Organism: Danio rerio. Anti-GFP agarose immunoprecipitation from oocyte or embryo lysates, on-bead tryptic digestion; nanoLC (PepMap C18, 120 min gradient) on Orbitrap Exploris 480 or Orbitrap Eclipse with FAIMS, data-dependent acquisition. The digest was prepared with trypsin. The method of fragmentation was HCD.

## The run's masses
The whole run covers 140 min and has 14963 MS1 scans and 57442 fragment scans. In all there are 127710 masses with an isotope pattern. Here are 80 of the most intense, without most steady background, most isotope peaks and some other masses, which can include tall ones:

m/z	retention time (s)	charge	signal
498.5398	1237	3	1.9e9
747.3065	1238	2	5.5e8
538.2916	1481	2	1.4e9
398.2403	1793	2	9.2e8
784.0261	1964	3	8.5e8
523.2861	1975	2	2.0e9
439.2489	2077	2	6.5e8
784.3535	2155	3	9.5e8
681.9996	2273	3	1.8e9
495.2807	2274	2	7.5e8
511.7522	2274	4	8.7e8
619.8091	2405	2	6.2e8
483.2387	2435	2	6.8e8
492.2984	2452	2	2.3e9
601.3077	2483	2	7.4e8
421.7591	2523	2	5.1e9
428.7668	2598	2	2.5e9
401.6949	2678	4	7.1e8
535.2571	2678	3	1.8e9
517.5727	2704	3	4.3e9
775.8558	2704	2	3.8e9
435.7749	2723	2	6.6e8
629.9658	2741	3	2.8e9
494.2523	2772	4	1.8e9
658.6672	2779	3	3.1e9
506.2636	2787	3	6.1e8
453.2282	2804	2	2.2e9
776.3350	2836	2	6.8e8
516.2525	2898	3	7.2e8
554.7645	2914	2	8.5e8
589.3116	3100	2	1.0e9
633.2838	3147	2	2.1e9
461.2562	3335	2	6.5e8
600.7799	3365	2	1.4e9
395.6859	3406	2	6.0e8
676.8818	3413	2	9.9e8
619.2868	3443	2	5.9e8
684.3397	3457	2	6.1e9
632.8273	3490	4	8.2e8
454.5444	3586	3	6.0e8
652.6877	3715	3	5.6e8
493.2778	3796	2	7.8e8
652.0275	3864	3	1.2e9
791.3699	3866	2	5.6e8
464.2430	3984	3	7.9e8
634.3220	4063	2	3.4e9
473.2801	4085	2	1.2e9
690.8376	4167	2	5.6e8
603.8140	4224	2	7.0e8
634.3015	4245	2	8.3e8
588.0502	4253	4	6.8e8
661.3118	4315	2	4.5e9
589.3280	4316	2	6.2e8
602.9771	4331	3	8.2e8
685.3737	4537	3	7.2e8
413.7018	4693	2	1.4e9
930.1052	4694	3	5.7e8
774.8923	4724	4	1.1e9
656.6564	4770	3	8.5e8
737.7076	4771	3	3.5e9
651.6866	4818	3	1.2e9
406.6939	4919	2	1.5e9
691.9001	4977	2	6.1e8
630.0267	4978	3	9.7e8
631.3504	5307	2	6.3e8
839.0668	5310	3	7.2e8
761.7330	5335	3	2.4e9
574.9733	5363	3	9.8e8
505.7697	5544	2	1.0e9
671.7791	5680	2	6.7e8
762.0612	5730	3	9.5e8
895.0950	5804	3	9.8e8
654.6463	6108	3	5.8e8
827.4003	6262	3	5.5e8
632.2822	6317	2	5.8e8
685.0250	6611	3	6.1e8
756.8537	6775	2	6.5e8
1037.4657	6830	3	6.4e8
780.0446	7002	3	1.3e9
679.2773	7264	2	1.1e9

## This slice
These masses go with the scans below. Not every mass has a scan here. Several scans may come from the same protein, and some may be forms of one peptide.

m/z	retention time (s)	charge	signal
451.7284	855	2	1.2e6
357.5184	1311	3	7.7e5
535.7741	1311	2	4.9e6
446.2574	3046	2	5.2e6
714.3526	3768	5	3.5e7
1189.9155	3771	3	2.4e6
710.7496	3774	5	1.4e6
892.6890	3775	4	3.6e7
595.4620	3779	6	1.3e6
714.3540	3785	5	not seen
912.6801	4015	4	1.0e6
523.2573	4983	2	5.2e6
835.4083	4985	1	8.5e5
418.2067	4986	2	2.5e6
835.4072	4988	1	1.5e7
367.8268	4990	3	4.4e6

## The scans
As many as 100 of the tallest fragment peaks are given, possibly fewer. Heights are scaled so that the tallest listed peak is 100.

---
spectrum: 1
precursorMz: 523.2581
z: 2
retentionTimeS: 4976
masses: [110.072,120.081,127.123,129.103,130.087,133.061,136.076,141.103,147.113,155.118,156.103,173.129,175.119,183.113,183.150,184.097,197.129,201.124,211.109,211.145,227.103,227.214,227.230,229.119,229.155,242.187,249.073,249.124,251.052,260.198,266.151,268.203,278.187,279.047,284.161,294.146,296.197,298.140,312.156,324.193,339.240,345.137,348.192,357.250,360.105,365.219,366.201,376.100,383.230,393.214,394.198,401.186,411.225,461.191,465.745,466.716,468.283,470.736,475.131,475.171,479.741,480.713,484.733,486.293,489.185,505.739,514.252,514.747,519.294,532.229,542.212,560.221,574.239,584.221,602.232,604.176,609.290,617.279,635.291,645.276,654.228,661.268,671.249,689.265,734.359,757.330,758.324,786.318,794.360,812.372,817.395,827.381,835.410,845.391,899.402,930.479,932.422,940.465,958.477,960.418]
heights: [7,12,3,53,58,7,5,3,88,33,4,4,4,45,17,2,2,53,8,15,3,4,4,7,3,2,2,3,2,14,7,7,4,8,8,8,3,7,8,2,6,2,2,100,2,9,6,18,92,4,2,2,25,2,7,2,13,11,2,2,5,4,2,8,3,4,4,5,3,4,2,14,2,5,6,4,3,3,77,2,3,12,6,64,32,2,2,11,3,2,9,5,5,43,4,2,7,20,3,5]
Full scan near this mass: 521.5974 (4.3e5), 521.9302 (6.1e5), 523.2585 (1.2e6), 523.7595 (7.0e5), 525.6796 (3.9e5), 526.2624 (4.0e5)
Peptide candidates:
  DIT[-18.0106]VC[+45.9877]EPLK - doubtful, 30%
  D[-18.0106]ITVC[+45.9877]EPLK - doubtful, 10%
The peaks do not settle the modification site.
From: Zgc:55673 protein (lsm14b, A8E580), if the peptide is right
Fragment assignments for the first candidate: y1-H2O (129.10); y1-NH3 (130.09); y1 (147.11); int(T[-18.0106]V-CO) (155.12); int(T[-18.0106]V) (183.11); int(PL-CO) (183.15); int(IT[-18.0106]) (197.13); a2 (201.12); b2-H2O (211.11); int(PL) (211.15); int(EP) (227.10); b2 (229.12); y2-H2O (242.19); int(VC[+45.9877]) (249.07); int(C[+45.9877]E-CO) (251.05); y2 (260.20); int(IT[-18.0106]V-H2O) (278.19); int(C[+45.9877]E) (279.05); a3 (284.16); b3-H2O (294.15); int(IT[-18.0106]V) (296.20); b3 (312.16); y3-H2O (339.24); y3 (357.25); int(C[+45.9877]EP) (376.10); a4 (383.23); b4-H2O (393.21); b4 (411.23); y8^2 (465.75); y4-H2O (468.28); int(VC[+45.9877]EP) (475.17); y4 (486.29); int(C[+45.9877]EPL) (489.19); p-H2O^2 (514.25); p-NH3^2 (514.75); a5 (532.23); b5-H2O (542.21); b5 (560.22); y5-H2O (617.28); y5 (635.29); a6 (661.27); b6-H2O (671.25); b6 (689.27); y6 (734.36); a7 (758.32); b7 (786.32); y7 (817.40); b8 (899.40); y8 (930.48)

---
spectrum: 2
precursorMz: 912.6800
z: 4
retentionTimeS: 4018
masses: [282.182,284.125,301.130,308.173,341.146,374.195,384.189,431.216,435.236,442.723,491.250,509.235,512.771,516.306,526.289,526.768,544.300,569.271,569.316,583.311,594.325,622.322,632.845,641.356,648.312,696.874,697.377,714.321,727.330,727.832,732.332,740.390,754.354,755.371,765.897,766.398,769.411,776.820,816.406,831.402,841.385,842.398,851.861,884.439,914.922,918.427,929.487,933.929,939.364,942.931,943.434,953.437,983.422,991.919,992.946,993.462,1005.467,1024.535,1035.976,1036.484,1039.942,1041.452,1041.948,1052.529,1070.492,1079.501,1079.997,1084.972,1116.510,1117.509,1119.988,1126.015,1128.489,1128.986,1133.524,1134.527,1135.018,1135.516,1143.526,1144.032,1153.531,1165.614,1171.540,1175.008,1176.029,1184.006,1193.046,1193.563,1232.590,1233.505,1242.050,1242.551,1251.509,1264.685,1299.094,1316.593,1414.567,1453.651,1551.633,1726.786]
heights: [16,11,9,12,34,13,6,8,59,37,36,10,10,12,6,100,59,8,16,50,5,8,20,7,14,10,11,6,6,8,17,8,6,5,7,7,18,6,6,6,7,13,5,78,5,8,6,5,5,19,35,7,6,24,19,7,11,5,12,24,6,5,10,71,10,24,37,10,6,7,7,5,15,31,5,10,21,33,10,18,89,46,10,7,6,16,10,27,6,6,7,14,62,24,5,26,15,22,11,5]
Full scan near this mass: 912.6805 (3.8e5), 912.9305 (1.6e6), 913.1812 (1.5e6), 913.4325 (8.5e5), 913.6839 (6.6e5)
Peptide candidates:
  VHHGLPQDPAIVQSSVGTSSVHYPSQSSYS[Phospho]PYR - leaning, 70%
  VHHGLPQDPAIVQSSVGTSSVHYPSQSS[Phospho]YSPYR - doubtful, 20%
  VHHGLPQDPAIVQSSVGTSSVHYPSQS[Phospho]SYSPYR - doubtful, 10%
The peaks do not settle the modification site.
From: Zgc:55673 protein (lsm14b, A8E580)
Fragment assignments for the first candidate: int(PAI) (282.18); int(DPA) (284.13); int(HY) (301.13); int(HGL) (308.17); int(PQD) (341.15); b3 (374.20); b4 (431.22); y3 (435.24); b8^2 (442.72); b9^2 (491.25); int(PQDPA) (509.24); a5 (516.31); b5-H2O (526.29); b10^2 (526.77); b5 (544.30); b11^2 (583.31); int(PQDPAI) (622.32); b12^2 (632.85); b6 (641.36); b13^2 (696.87); b13^2 iso1 (697.38); y12-H3PO4^2 (727.33); y12-H3PO4^2 iso1 (727.83); b14^2 (740.39); y6-H3PO4 (754.35); b7 (769.41); y7-H3PO4 (841.39); b8 (884.44); y7 (939.36); y17-H3PO4^2 (942.93); y17-H3PO4^2 iso1 (943.43); y17^2 (991.92); a10 (1024.54); y19-H3PO4^2 (1035.98); y19-H3PO4^2 iso1 (1036.48); y18^2 (1041.45); y18^2 iso1 (1041.95); b10 (1052.53); y20-H3PO4^2 (1079.50); y20-H3PO4^2 iso1 (1080.00); y19^2 (1084.97); y20^2 (1128.49); y20^2 iso1 (1128.99); y21-H3PO4^2 (1143.53); y21-H3PO4^2 iso1 (1144.03); y10-H3PO4 (1153.53); b11 (1165.61); y21-NH3^2 (1184.01); y10-H2O (1233.51); y22^2 (1242.05); y22^2 iso1 (1242.55); y10 (1251.51); b12 (1264.69); y11-H3PO4 (1316.59); y11 (1414.57); y12-H3PO4 (1453.65); y12 (1551.63); y15-H3PO4 (1726.79)

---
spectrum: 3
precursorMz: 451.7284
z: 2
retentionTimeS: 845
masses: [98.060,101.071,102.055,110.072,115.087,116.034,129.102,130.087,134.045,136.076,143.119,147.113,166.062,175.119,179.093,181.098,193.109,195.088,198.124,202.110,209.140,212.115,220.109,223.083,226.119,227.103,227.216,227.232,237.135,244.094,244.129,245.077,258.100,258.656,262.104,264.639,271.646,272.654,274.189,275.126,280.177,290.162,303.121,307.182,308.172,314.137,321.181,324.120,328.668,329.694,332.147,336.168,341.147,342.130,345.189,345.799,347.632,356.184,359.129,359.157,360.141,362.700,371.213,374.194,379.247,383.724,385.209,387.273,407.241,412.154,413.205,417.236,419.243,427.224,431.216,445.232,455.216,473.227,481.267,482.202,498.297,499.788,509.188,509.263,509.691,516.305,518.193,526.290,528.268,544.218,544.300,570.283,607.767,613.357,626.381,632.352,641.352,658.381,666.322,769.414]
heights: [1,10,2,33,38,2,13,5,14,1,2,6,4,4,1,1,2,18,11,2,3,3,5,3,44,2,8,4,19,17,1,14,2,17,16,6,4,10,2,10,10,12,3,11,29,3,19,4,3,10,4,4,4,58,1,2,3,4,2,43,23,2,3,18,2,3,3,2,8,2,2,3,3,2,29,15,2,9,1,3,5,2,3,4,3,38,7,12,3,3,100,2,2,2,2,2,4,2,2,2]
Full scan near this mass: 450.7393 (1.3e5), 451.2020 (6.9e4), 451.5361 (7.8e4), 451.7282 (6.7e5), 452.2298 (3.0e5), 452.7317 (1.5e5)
Peptide candidates:
  VHHGLPQD - confident, 98%
From: Zgc:55673 protein (lsm14b, A8E580)
Fragment assignments: imm. Q (101.07); imm. H (110.07); y1-H2O (116.03); y1 (134.05); int(HG) (195.09); int(PQ-CO) (198.12); a2 (209.14); int(PQ) (226.12); b2 (237.14); y2-H2O (244.09); y2-NH3 (245.08); y2 (262.10); b5^2 (272.65); int(HH) (275.13); int(HGL) (308.17); b6^2 (321.18); int(HHG) (332.15); y3-H2O (341.15); y3-NH3 (342.13); b3-H2O (356.18); y3 (359.16); b3 (374.19); b7^2 (385.21); b4-H2O (413.21); b4 (431.22); int(HHGL) (445.23); y4-NH3 (455.22); a5 (516.31); b5-H2O (526.29); b5 (544.30); a6 (613.36); b6 (641.35); y6 (666.32); b7 (769.41)

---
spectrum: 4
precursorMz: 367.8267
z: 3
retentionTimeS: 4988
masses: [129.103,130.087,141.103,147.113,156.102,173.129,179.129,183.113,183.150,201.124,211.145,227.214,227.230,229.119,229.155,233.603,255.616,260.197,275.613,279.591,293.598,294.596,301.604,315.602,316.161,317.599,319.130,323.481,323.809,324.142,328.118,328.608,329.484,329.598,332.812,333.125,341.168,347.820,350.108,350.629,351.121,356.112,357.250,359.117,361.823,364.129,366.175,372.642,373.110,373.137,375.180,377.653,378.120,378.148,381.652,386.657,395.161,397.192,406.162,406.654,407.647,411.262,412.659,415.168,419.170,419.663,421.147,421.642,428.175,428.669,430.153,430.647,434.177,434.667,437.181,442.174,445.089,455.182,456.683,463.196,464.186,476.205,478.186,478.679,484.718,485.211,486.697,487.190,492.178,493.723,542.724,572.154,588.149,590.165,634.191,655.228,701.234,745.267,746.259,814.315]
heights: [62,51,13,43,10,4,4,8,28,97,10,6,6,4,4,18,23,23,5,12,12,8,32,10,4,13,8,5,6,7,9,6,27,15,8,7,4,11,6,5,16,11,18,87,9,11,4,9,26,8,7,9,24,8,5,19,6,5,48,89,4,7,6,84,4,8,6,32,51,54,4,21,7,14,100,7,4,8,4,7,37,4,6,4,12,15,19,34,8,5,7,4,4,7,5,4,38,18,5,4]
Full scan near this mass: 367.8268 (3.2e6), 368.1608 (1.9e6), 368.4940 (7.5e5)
Peptide candidates:
  DITVC[Methylthio]EPLK plus a calcium ion in place of two protons (+37.947 Da), site not determined - tentative, 40%
From: Zgc:55673 protein (lsm14b, A8E580), if the peptide is right
Fragment assignments: y1-H2O (129.10); y1-NH3 (130.09); y1 (147.11); y3^2 (179.13); a2 (201.12); b2 (229.12); y2 (260.20); y5-H2O^2 (328.12); y5-NH3^2 (328.61); y8^3 (329.48); y3 (357.25); p-H2O^3 (361.82); y6-H2O^2 (377.65); y6^2 (386.66); y7-H2O^2 (428.18); y7-NH3^2 (428.67); y7^2 (437.18); y8-H2O^2 (484.72); y8-NH3^2 (485.21); y8^2 (493.72); y5-H2O (655.23)

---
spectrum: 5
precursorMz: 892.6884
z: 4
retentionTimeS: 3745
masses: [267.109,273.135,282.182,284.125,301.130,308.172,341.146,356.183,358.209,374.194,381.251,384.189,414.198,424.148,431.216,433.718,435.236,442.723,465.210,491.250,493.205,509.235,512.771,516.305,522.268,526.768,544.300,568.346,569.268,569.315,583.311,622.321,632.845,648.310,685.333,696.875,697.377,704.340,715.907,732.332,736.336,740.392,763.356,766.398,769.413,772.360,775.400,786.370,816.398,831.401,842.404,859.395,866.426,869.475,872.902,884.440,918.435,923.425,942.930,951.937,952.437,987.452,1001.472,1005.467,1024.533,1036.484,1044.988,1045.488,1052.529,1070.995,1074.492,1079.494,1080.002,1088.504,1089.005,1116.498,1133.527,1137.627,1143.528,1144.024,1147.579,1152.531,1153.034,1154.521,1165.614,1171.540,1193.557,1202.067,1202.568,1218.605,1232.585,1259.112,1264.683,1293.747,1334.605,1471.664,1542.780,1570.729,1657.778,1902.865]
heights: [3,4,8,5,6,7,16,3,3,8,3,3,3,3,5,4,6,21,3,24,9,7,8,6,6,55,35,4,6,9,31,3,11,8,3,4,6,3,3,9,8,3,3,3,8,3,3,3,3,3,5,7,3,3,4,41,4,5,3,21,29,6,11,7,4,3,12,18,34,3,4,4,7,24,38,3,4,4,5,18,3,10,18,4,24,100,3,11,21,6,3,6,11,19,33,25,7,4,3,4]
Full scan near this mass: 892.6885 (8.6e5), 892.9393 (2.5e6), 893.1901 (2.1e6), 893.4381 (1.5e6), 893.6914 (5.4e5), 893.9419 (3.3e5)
Compared with scan 3, this peptide measures about 2665.28 Da heavier. Recurring here: scan 3's b3, b4, b5 and b7.
Peptide candidates:
  VHHGLPQDPAIVQSSVGTSSVHYPSQSSYSPYR - confident, 99%
From: Zgc:55673 protein (lsm14b, A8E580)
Fragment assignments: int(HY-CO) (273.14); int(PAI) (282.18); int(DPA) (284.13); int(HY) (301.13); int(HGL) (308.17); int(PQD) (341.15); b3-H2O (356.18); b3 (374.19); int(PAIV) (381.25); b4 (431.22); b8-H2O^2 (433.72); y3 (435.24); b8^2 (442.72); b9^2 (491.25); int(PQDPA) (509.24); a5 (516.31); y4 (522.27); b10^2 (526.77); b5 (544.30); b11^2 (583.31); int(PQDPAI) (622.32); b12^2 (632.85); y5 (685.33); b13^2 (696.88); b13^2 iso1 (697.38); y12^2 (736.34); b14^2 (740.39); b7 (769.41); y6 (772.36); b15-NH3^2 (775.40); y7 (859.40); b8-H2O (866.43); y15^2 (872.90); b8 (884.44); y16^2 (923.43); y17-H2O^2 (942.93); y17^2 (951.94); y17^2 iso1 (952.44); y8 (987.45); y18^2 (1001.47); a10 (1024.53); y19^2 (1044.99); y19^2 iso1 (1045.49); b10 (1052.53); y9 (1074.49); y20-H2O^2 (1079.49); y20-H2O^2 iso1 (1080.00); y20^2 (1088.50); y20^2 iso1 (1089.01); a11 (1137.63); y21-H2O^2 (1143.53); y21-NH3^2 (1144.02); y21^2 (1152.53); y21^2 iso1 (1153.03); y10-NH3 (1154.52); b11 (1165.61); y10 (1171.54); y22-NH3^2 (1193.56); y22^2 (1202.07); y22^2 iso1 (1202.57); b12 (1264.68); y11 (1334.61); y12 (1471.66); y13 (1570.73); y14 (1657.78); y17 (1902.87)

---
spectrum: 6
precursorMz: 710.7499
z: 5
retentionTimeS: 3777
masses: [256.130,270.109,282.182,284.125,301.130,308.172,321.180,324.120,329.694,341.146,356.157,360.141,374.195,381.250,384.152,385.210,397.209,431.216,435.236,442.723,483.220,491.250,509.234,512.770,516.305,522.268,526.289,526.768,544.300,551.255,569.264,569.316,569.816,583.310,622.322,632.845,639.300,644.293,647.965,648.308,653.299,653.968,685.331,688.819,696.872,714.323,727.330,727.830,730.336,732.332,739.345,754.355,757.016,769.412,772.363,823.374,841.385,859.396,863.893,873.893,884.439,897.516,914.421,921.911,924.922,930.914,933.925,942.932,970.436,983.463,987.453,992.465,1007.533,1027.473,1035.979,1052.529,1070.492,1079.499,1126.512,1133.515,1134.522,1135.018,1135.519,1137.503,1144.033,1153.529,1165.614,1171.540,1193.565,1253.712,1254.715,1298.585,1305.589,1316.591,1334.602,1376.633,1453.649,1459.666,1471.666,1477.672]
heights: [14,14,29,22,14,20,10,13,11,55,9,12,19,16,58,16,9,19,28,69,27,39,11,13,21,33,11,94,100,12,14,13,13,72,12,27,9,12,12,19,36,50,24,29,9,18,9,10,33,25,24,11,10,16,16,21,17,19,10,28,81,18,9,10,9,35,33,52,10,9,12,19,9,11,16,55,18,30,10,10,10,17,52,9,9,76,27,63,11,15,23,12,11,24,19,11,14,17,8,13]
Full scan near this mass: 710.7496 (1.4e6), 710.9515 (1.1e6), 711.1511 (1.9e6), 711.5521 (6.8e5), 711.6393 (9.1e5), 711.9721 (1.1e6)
Peptide candidates: no peptide assigned

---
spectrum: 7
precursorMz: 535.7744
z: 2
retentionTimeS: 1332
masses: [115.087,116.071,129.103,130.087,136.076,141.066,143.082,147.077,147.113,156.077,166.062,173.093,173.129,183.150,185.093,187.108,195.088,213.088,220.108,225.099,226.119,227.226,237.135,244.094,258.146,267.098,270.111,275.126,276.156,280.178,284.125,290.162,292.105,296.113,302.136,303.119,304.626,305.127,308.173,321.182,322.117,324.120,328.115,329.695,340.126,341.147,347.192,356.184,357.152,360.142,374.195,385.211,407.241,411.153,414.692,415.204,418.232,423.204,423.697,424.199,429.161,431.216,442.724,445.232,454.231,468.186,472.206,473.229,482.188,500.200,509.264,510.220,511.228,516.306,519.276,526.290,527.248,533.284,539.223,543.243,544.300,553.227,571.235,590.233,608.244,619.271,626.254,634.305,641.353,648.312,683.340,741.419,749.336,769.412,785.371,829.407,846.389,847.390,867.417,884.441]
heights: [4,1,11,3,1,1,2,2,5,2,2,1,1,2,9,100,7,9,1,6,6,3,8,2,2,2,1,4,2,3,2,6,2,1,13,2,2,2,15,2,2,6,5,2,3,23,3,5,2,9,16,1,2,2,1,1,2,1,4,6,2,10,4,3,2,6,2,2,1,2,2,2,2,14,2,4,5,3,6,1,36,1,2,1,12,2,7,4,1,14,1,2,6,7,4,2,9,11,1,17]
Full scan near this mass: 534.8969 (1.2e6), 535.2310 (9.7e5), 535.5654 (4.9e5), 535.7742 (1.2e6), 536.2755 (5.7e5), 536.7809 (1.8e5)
Compared with scan 3, this peptide measures about 168.09 Da heavier. Recurring here: that scan's b2, b3, b4, b5, b6, b6^2, b7 and b7^2. Shifted by that mass: that scan's y1 to 302.14 (y3 here), y3 to 527.25 (y5 here).
Peptide candidates:
  VHHGLPQDPA - confident, 99%
From: Zgc:55673 protein (lsm14b, A8E580)
Fragment assignments: int(DP-CO) (185.09); y2 (187.11); int(HG) (195.09); int(DP) (213.09); int(PQ) (226.12); b2 (237.14); int(QD) (244.09); int(HH) (275.13); y3-H2O (284.13); y3 (302.14); int(HGL) (308.17); b6^2 (321.18); int(PQD) (341.15); b3-H2O (356.18); b3 (374.20); b7^2 (385.21); b4 (431.22); b8^2 (442.72); int(HHGL) (445.23); int(LPQD) (454.23); y5-NH3 (510.22); a5 (516.31); b5-H2O (526.29); y5 (527.25); b5 (544.30); b6 (641.35); a7 (741.42); b7 (769.41); b8-NH3 (867.42); b8 (884.44)

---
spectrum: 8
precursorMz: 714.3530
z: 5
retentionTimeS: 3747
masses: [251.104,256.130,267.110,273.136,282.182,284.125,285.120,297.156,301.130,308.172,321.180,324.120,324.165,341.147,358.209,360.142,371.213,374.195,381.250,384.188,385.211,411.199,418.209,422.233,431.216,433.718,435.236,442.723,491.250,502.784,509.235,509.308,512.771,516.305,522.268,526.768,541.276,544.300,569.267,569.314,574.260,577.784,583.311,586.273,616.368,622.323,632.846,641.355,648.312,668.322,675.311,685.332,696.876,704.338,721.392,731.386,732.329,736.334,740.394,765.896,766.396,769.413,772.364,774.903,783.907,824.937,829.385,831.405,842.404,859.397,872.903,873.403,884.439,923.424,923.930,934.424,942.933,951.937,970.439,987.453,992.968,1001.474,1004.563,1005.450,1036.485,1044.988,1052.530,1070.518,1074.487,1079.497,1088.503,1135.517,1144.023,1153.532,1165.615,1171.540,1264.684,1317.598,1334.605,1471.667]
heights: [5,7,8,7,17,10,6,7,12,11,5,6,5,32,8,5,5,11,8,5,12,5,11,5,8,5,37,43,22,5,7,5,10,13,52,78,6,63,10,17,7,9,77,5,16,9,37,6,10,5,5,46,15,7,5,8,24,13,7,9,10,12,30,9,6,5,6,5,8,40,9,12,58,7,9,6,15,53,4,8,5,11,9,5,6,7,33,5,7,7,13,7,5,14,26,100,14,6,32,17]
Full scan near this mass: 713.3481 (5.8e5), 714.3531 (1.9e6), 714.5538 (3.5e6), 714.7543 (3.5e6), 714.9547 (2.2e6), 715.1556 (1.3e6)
Same neutral mass as scan 5, at another charge and at about the same time. The peaks in common include that scan's y12, y12^2, y15^2, y16^2, y17^2, y18^2, y19^2 and y20^2.
Peptide candidates:
  VHHGLPQDPAIVQSSVGTSSVHYPSQSSYSPYR - confident, 99%
From: Zgc:55673 protein (lsm14b, A8E580)
Fragment assignments: int(SY) (251.10); int(HY-CO) (273.14); int(PAI) (282.18); int(DPA) (284.13); int(HY) (301.13); int(HGL) (308.17); b6^2 (321.18); int(SVH) (324.17); int(PQD) (341.15); b3 (374.20); int(PAIV) (381.25); b7^2 (385.21); int(SSVH) (411.20); y3-NH3 (418.21); b12^3 (422.23); b4 (431.22); b8-H2O^2 (433.72); y3 (435.24); b8^2 (442.72); b9^2 (491.25); int(PQDPA) (509.24); int(PAIVQ) (509.31); a5 (516.31); y4 (522.27); b10^2 (526.77); b5 (544.30); b11^2 (583.31); y10^2 (586.27); int(PQDPAI) (622.32); b12^2 (632.85); b6 (641.36); y5 (685.33); b13^2 (696.88); b14-H2O^2 (731.39); y12^2 (736.33); b14^2 (740.39); b7 (769.41); y6 (772.36); b15-H2O^2 (774.90); b15^2 (783.91); y14^2 (829.39); y7 (859.40); y15^2 (872.90); y15^2 iso1 (873.40); b8 (884.44); y16^2 (923.42); y16^2 iso1 (923.93); y17-H2O^2 (942.93); y17^2 (951.94); y8 (987.45); y18^2 (1001.47); y19^2 (1044.99); b10 (1052.53); y9 (1074.49); y20-H2O^2 (1079.50); y20^2 (1088.50); y21-NH3^2 (1144.02); y10-H2O (1153.53); b11 (1165.62); y10 (1171.54); b12 (1264.68); y11 (1334.61); y12 (1471.67)

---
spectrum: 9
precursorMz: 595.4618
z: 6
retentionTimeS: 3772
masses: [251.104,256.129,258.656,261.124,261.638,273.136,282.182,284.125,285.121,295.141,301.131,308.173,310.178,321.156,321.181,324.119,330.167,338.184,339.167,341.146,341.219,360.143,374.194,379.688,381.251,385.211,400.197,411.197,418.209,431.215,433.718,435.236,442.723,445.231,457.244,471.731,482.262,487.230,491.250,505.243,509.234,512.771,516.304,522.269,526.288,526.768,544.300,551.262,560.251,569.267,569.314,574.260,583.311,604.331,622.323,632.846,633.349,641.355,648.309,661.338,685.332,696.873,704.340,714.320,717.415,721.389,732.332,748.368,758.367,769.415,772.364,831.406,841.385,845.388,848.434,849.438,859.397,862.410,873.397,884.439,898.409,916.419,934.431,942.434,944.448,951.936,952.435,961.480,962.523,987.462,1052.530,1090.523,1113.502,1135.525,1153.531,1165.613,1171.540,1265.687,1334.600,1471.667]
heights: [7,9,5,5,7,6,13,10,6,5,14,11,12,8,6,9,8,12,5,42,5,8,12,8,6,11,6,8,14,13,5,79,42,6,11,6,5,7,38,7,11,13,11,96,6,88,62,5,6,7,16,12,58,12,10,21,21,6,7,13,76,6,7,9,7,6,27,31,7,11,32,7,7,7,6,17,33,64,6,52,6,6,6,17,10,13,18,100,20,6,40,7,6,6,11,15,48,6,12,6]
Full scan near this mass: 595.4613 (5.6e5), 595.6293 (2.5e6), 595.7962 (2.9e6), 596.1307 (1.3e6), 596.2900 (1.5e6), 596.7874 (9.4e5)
Same neutral mass as scan 8, at another charge and at about the same time. Recurring here: scan 8's y5, y6, y7, y8, y10, y11, y12 and y17^2.
Peptide candidates:
  VHHGLPQDPAIVQSSVGTSSVHYPSQSSYSPYR - confident, 99%
From: Zgc:55673 protein (lsm14b, A8E580)
Fragment assignments: int(SY) (251.10); int(YP) (261.12); y4^2 (261.64); int(HY-CO) (273.14); int(PAI) (282.18); int(DPA) (284.13); int(HY) (301.13); int(HGL) (308.17); y2-NH3 (321.16); b6^2 (321.18); y2 (338.18); int(PQD) (341.15); int(IVQ) (341.22); b3 (374.19); int(PAIV) (381.25); b7^2 (385.21); int(VHY) (400.20); int(SSVH) (411.20); y3-NH3 (418.21); b4 (431.22); b8-H2O^2 (433.72); y3 (435.24); b8^2 (442.72); int(HHGL) (445.23); int(SVHY) (487.23); b9^2 (491.25); y4-NH3 (505.24); int(PQDPA) (509.23); a5 (516.30); y4 (522.27); b5-H2O (526.29); b10^2 (526.77); b5 (544.30); b11^2 (583.31); int(PQDPAI) (622.32); b12^2 (632.85); b12^2 iso1 (633.35); b6 (641.36); y5 (685.33); b13^2 (696.87); b7 (769.42); y6 (772.36); y7-H2O (841.39); y7 (859.40); b8 (884.44); y17^2 (951.94); y17^2 iso1 (952.44); y8 (987.46); b10 (1052.53); y10-H2O (1153.53); b11 (1165.61); y10 (1171.54); y11 (1334.60); y12 (1471.67)

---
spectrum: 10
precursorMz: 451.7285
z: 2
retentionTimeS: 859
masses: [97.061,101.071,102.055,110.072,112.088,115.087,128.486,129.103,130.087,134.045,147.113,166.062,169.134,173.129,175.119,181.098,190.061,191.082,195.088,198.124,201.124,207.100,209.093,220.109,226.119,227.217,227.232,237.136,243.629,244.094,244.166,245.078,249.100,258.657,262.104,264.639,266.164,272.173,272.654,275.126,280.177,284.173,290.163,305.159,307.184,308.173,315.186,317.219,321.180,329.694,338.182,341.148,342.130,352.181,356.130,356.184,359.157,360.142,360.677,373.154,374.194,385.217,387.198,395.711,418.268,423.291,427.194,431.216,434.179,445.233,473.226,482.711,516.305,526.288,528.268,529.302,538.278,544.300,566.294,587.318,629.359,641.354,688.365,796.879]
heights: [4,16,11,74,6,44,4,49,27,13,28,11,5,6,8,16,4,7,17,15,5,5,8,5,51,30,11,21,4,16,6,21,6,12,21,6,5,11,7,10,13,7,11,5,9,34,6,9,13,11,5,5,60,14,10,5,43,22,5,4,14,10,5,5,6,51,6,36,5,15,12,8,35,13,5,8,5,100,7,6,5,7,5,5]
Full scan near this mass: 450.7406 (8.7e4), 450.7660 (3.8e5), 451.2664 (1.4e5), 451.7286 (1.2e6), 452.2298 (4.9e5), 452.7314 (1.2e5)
The same precursor as scan 3 and at about the same time. Shared peaks include scan 3's b4, b5, b5^2, b6, b6^2, y1, y2 and y3.
Peptide candidates:
  VHHGLPQD - confident, 99%
From: Zgc:55673 protein (lsm14b, A8E580)
Fragment assignments: imm. Q (101.07); imm. H (110.07); y1 (134.05); b2 (237.14); y2-H2O (244.09); y2-NH3 (245.08); y2 (262.10); b5^2 (272.65); int(HGL) (308.17); b6^2 (321.18); y3-H2O (341.15); y3-NH3 (342.13); b3-H2O (356.18); y3 (359.16); b3 (374.19); b4 (431.22); int(HHGL) (445.23); a5 (516.31); b5-H2O (526.29); b5 (544.30); b6 (641.35)

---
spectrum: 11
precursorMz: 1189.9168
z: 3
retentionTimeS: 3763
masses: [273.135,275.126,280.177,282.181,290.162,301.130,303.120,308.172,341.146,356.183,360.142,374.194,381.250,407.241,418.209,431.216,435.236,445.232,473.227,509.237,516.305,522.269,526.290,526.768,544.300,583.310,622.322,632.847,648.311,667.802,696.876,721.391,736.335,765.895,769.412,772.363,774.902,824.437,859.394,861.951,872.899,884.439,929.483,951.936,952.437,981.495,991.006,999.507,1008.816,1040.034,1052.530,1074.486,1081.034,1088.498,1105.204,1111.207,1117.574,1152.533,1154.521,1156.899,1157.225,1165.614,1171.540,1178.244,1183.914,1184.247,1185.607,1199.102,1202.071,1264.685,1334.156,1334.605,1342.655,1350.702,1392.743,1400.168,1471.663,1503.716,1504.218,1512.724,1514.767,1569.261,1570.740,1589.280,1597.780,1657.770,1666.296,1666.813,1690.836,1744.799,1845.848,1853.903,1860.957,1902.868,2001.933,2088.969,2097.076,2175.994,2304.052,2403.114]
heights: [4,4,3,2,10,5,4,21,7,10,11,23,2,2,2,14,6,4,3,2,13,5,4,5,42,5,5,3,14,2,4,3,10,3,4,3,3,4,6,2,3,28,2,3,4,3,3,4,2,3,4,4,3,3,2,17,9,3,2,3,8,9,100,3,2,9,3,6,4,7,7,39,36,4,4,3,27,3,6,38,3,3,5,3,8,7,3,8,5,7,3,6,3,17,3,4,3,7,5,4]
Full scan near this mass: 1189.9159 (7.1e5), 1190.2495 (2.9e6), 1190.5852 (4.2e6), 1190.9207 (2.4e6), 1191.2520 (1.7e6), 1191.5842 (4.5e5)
Same neutral mass as scan 8, in a different charge state and at about the same time. The peaks in common include scan 8's y9, y10, y11, y12, y12^2, y15^2, y17^2 and y20^2.
Peptide candidates:
  VHHGLPQDPAIVQSSVGTSSVHYPSQSSYSPYR - confident, 99%
From: Zgc:55673 protein (lsm14b, A8E580)
Fragment assignments: int(HY-CO) (273.14); int(HH) (275.13); int(PAI) (282.18); int(HY) (301.13); int(HGL) (308.17); int(PQD) (341.15); b3-H2O (356.18); b3 (374.19); int(PAIV) (381.25); y3-NH3 (418.21); b4 (431.22); y3 (435.24); int(HHGL) (445.23); int(PQDPA) (509.24); a5 (516.31); y4 (522.27); b5-H2O (526.29); b10^2 (526.77); b5 (544.30); b11^2 (583.31); int(PQDPAI) (622.32); b12^2 (632.85); y11^2 (667.80); b13^2 (696.88); y12^2 (736.34); b7 (769.41); y6 (772.36); b15-H2O^2 (774.90); b16-H2O^2 (824.44); y7 (859.39); b17^2 (861.95); y15^2 (872.90); b8 (884.44); y17^2 (951.94); y17^2 iso1 (952.44); b9 (981.50); b20^2 (999.51); b21-H2O^2 (1040.03); b10 (1052.53); y9 (1074.49); y20^2 (1088.50); y31^3 (1111.21); b22^2 (1117.57); y21^2 (1152.53); y10-NH3 (1154.52); y32^3 (1156.90); y32^3 iso1 (1157.23); b11 (1165.61); y10 (1171.54); p-H2O^3 (1183.91); p-NH3^3 (1184.25); b23^2 (1199.10); y22^2 (1202.07); b12 (1264.69); y11 (1334.61); y25^2 (1342.66); b13 (1392.74); y26^2 (1400.17); y12 (1471.66); y28-H2O^2 (1503.72); y28-NH3^2 (1504.22); y28^2 (1512.72); y29^2 (1569.26); y13 (1570.74); y30^2 (1597.78); y14 (1657.77); y31^2 (1666.30); y15 (1744.80); y16 (1845.85); y17 (1902.87); y18 (2001.93); y19 (2088.97); b21 (2097.08); y20 (2175.99); y21 (2304.05); y22 (2403.11)

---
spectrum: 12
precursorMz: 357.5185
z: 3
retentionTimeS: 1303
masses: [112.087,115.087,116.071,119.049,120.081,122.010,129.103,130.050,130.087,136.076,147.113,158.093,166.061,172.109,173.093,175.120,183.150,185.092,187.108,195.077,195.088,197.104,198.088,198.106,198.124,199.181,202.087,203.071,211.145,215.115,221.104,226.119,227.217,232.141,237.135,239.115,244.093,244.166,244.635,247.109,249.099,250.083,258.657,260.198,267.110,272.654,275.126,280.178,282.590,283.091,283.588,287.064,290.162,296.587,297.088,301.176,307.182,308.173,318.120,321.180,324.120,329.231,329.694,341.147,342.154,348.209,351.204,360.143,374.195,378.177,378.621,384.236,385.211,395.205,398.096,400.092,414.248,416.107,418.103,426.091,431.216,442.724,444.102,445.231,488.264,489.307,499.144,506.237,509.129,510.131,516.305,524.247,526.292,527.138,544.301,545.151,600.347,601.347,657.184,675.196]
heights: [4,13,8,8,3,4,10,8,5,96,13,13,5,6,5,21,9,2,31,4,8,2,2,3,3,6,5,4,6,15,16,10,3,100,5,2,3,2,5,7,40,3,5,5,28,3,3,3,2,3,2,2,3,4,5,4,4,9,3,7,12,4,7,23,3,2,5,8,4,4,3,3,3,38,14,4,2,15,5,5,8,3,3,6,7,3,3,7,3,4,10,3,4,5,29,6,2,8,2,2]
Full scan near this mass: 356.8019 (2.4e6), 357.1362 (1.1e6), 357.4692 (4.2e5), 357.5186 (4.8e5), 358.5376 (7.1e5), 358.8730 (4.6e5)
Same neutral mass as scan 7, at another charge and at about the same time. Recurring here: that scan's b2, b3, b4, b5, b6^2, b7^2, b8^2 and y2.
Peptide candidates:
  VHHGLPQDPA - fairly confident, 85%
From: Zgc:55673 protein (lsm14b, A8E580)
Fragment assignments: y2 (187.11); b2 (237.14); b5^2 (272.65); b6^2 (321.18); b3 (374.20); b7^2 (385.21); b4 (431.22); b8^2 (442.72); a5 (516.31); b5-H2O (526.29); b5 (544.30)

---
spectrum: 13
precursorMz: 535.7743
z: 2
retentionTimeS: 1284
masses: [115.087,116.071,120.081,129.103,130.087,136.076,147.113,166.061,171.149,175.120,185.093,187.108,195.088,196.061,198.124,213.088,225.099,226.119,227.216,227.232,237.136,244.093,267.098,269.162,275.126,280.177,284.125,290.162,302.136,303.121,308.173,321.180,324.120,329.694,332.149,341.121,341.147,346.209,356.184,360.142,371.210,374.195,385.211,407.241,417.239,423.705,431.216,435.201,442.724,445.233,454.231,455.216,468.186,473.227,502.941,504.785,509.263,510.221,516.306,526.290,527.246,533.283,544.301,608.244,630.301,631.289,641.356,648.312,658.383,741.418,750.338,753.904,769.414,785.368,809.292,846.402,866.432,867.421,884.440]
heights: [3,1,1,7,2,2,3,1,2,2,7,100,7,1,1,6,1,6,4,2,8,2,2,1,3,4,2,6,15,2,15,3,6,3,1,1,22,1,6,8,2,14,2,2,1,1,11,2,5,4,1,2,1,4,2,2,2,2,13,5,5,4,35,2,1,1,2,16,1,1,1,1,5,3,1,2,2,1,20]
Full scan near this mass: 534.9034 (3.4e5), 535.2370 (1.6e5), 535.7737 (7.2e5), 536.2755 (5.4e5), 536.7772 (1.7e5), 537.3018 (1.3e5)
The same precursor as scan 7. Shared peaks include scan 7's b6^2, b7, b7^2, b8, b8^2, y2, y3 and y5.
Peptide candidates:
  VHHGLPQDPA - confident, 99%
From: Zgc:55673 protein (lsm14b, A8E580)
Fragment assignments: int(DP-CO) (185.09); y2 (187.11); int(HG) (195.09); int(PQ-CO) (198.12); int(DP) (213.09); int(PQ) (226.12); b2 (237.14); int(QD) (244.09); int(HH) (275.13); y3-H2O (284.13); y3 (302.14); int(HGL) (308.17); b6^2 (321.18); int(HHG) (332.15); int(PQD) (341.15); b3-H2O (356.18); b3 (374.20); b7^2 (385.21); b4 (431.22); b8^2 (442.72); int(HHGL) (445.23); int(LPQD) (454.23); y5-NH3 (510.22); a5 (516.31); b5-H2O (526.29); y5 (527.25); b5 (544.30); b6 (641.36); a7 (741.42); b7 (769.41); b8-H2O (866.43); b8-NH3 (867.42); b8 (884.44)

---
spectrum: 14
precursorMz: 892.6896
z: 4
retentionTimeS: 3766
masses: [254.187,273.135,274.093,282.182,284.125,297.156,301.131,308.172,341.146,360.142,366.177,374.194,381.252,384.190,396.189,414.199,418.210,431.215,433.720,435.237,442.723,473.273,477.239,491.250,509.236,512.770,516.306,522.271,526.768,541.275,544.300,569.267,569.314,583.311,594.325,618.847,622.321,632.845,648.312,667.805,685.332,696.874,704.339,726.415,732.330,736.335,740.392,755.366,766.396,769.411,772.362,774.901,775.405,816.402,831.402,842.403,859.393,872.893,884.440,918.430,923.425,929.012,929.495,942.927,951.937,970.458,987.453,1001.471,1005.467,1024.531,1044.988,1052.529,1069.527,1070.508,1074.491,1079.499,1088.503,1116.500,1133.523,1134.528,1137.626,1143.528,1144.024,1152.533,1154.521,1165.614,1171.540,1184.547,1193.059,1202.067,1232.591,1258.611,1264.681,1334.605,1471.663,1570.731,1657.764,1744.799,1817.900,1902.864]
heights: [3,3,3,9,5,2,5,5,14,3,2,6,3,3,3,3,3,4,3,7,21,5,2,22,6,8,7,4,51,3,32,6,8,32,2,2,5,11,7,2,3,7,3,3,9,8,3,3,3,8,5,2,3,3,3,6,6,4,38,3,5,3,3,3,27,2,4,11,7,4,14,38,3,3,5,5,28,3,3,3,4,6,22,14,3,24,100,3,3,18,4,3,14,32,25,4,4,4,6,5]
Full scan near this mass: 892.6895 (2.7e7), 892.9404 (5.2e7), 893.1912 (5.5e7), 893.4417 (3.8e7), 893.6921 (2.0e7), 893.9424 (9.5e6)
Same neutral mass as scan 8, at another charge and at about the same time. Shared peaks include scan 8's y11, y12, y12^2, y16^2, y17^2, y18^2, y19^2 and y20^2.
Peptide candidates:
  VHHGLPQDPAIVQSSVGTSSVHYPSQSSYSPYR - confident, 99%
From: Zgc:55673 protein (lsm14b, A8E580)
Fragment assignments: int(HY-CO) (273.14); int(PAI) (282.18); int(DPA) (284.13); int(HY) (301.13); int(HGL) (308.17); int(PQD) (341.15); b3 (374.19); int(PAIV) (381.25); y3-NH3 (418.21); b4 (431.22); b8-H2O^2 (433.72); y3 (435.24); b8^2 (442.72); b9^2 (491.25); int(PQDPA) (509.24); a5 (516.31); y4 (522.27); b10^2 (526.77); b5 (544.30); b11^2 (583.31); int(PQDPAI) (622.32); b12^2 (632.85); y11^2 (667.81); y5 (685.33); b13^2 (696.87); y12^2 (736.34); b14^2 (740.39); b7 (769.41); y6 (772.36); b15-H2O^2 (774.90); b15-H2O^2 iso1 (775.41); y7 (859.39); b8 (884.44); y16^2 (923.43); y17-H2O^2 (942.93); y17^2 (951.94); y8 (987.45); y18^2 (1001.47); a10 (1024.53); y19^2 (1044.99); b10 (1052.53); y9 (1074.49); y20-H2O^2 (1079.50); y20^2 (1088.50); a11 (1137.63); y21-H2O^2 (1143.53); y21-NH3^2 (1144.02); y21^2 (1152.53); y10-NH3 (1154.52); b11 (1165.61); y10 (1171.54); y22-H2O^2 (1193.06); y22^2 (1202.07); y23^2 (1258.61); b12 (1264.68); y11 (1334.61); y12 (1471.66); y13 (1570.73); y14 (1657.76); y15 (1744.80); y17 (1902.86)

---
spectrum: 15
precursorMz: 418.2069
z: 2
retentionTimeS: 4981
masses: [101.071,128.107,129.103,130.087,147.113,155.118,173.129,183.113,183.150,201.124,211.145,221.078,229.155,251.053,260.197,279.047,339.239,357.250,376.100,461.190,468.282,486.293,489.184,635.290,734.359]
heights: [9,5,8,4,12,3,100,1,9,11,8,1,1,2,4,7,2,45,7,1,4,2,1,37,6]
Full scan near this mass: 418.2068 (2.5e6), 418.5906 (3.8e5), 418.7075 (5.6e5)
Peptide candidates:
  TVC[+45.9877]EPLK - fairly confident, 90%
From: Zgc:55673 protein (lsm14b, A8E580)
Fragment assignments: y1-H2O (129.10); y1-NH3 (130.09); y1 (147.11); a2 (173.13); b2-H2O (183.11); int(PL-CO) (183.15); b2 (201.12); int(PL) (211.15); int(C[+45.9877]E-CO) (251.05); y2 (260.20); int(C[+45.9877]E) (279.05); y3-H2O (339.24); y3 (357.25); int(C[+45.9877]EP) (376.10); y4-H2O (468.28); y4 (486.29); int(C[+45.9877]EPL) (489.18); y5 (635.29); y6 (734.36)

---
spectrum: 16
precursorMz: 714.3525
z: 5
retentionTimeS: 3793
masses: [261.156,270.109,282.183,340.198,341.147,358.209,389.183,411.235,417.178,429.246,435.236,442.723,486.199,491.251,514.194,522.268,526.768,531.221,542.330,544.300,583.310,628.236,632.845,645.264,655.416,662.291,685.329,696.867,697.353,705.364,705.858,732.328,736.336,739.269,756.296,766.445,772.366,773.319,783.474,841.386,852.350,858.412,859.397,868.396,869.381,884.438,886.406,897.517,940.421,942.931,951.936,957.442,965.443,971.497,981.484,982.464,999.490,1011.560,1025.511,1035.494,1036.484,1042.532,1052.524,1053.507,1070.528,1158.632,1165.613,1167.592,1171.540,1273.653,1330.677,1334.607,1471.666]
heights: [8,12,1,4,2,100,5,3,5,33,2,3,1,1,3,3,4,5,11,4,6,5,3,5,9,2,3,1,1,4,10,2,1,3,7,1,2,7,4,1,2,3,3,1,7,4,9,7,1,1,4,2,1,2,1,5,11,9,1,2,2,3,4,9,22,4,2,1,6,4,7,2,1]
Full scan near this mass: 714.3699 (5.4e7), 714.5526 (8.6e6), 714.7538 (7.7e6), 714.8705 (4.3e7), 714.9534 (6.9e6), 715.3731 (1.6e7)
The same neutral mass as scan 9, in a different charge state and at about the same time. Recurring here: that scan's y4, y5, y6, y7, y10, y11, y12 and y17^2.
Peptide candidates:
  VHHGLPQDPAIVQSSVGTSSVHYPSQSSYSPYR - confident, 99%
From: Zgc:55673 protein (lsm14b, A8E580)
Fragment assignments: y3 (435.24); b8^2 (442.72); b9^2 (491.25); y4 (522.27); b10^2 (526.77); b5 (544.30); b11^2 (583.31); b12^2 (632.85); y5 (685.33); b13^2 (696.87); y12^2 (736.34); y6 (772.37); y7-H2O (841.39); y7 (859.40); b8 (884.44); y17-H2O^2 (942.93); y17^2 (951.94); b9 (981.48); b10-NH3 (1035.49); b10 (1052.52); b11 (1165.61); y10 (1171.54); y11 (1334.61); y12 (1471.67)

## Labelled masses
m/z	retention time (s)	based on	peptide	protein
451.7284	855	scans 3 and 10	VHHGLPQD	lsm14b
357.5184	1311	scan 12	VHHGLPQDPA	lsm14b
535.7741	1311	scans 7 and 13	VHHGLPQDPA	lsm14b
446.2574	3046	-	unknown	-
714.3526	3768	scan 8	VHHGLPQDPAIVQSSVGTSSVHYPSQSSYSPYR	lsm14b
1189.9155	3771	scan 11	VHHGLPQDPAIVQSSVGTSSVHYPSQSSYSPYR	lsm14b
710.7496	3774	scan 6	unknown	-
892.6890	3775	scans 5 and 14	VHHGLPQDPAIVQSSVGTSSVHYPSQSSYSPYR	lsm14b
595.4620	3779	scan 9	VHHGLPQDPAIVQSSVGTSSVHYPSQSSYSPYR	lsm14b
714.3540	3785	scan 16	VHHGLPQDPAIVQSSVGTSSVHYPSQSSYSPYR	lsm14b
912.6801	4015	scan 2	VHHGLPQDPAIVQSSVGTSSVHYPSQSSYS[Phospho]PYR (site uncertain)	lsm14b
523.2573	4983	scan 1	DIT[-18.0106]VC[+45.9877]EPLK (only a guess)	lsm14b, if the peptide is right
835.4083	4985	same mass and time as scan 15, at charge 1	TVC[+45.9877]EPLK	lsm14b
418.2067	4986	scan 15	TVC[+45.9877]EPLK	lsm14b
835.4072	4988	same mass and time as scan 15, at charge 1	TVC[+45.9877]EPLK	lsm14b
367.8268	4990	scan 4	DITVC[Methylthio]EPLK with a calcium ion in place of two protons (+37.947 Da); the site is not settled (only a guess)	lsm14b, if the peptide is right

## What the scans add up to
- Scans 2, 3, 5, 7, 8, 9, 10, 11, 12, 13, 14, 15 and 16: 4 peptides of Zgc:55673 protein (lsm14b, A8E580). These scans cover residues 76-115 of its 380 residues. Scans 1 and 4 may belong here too.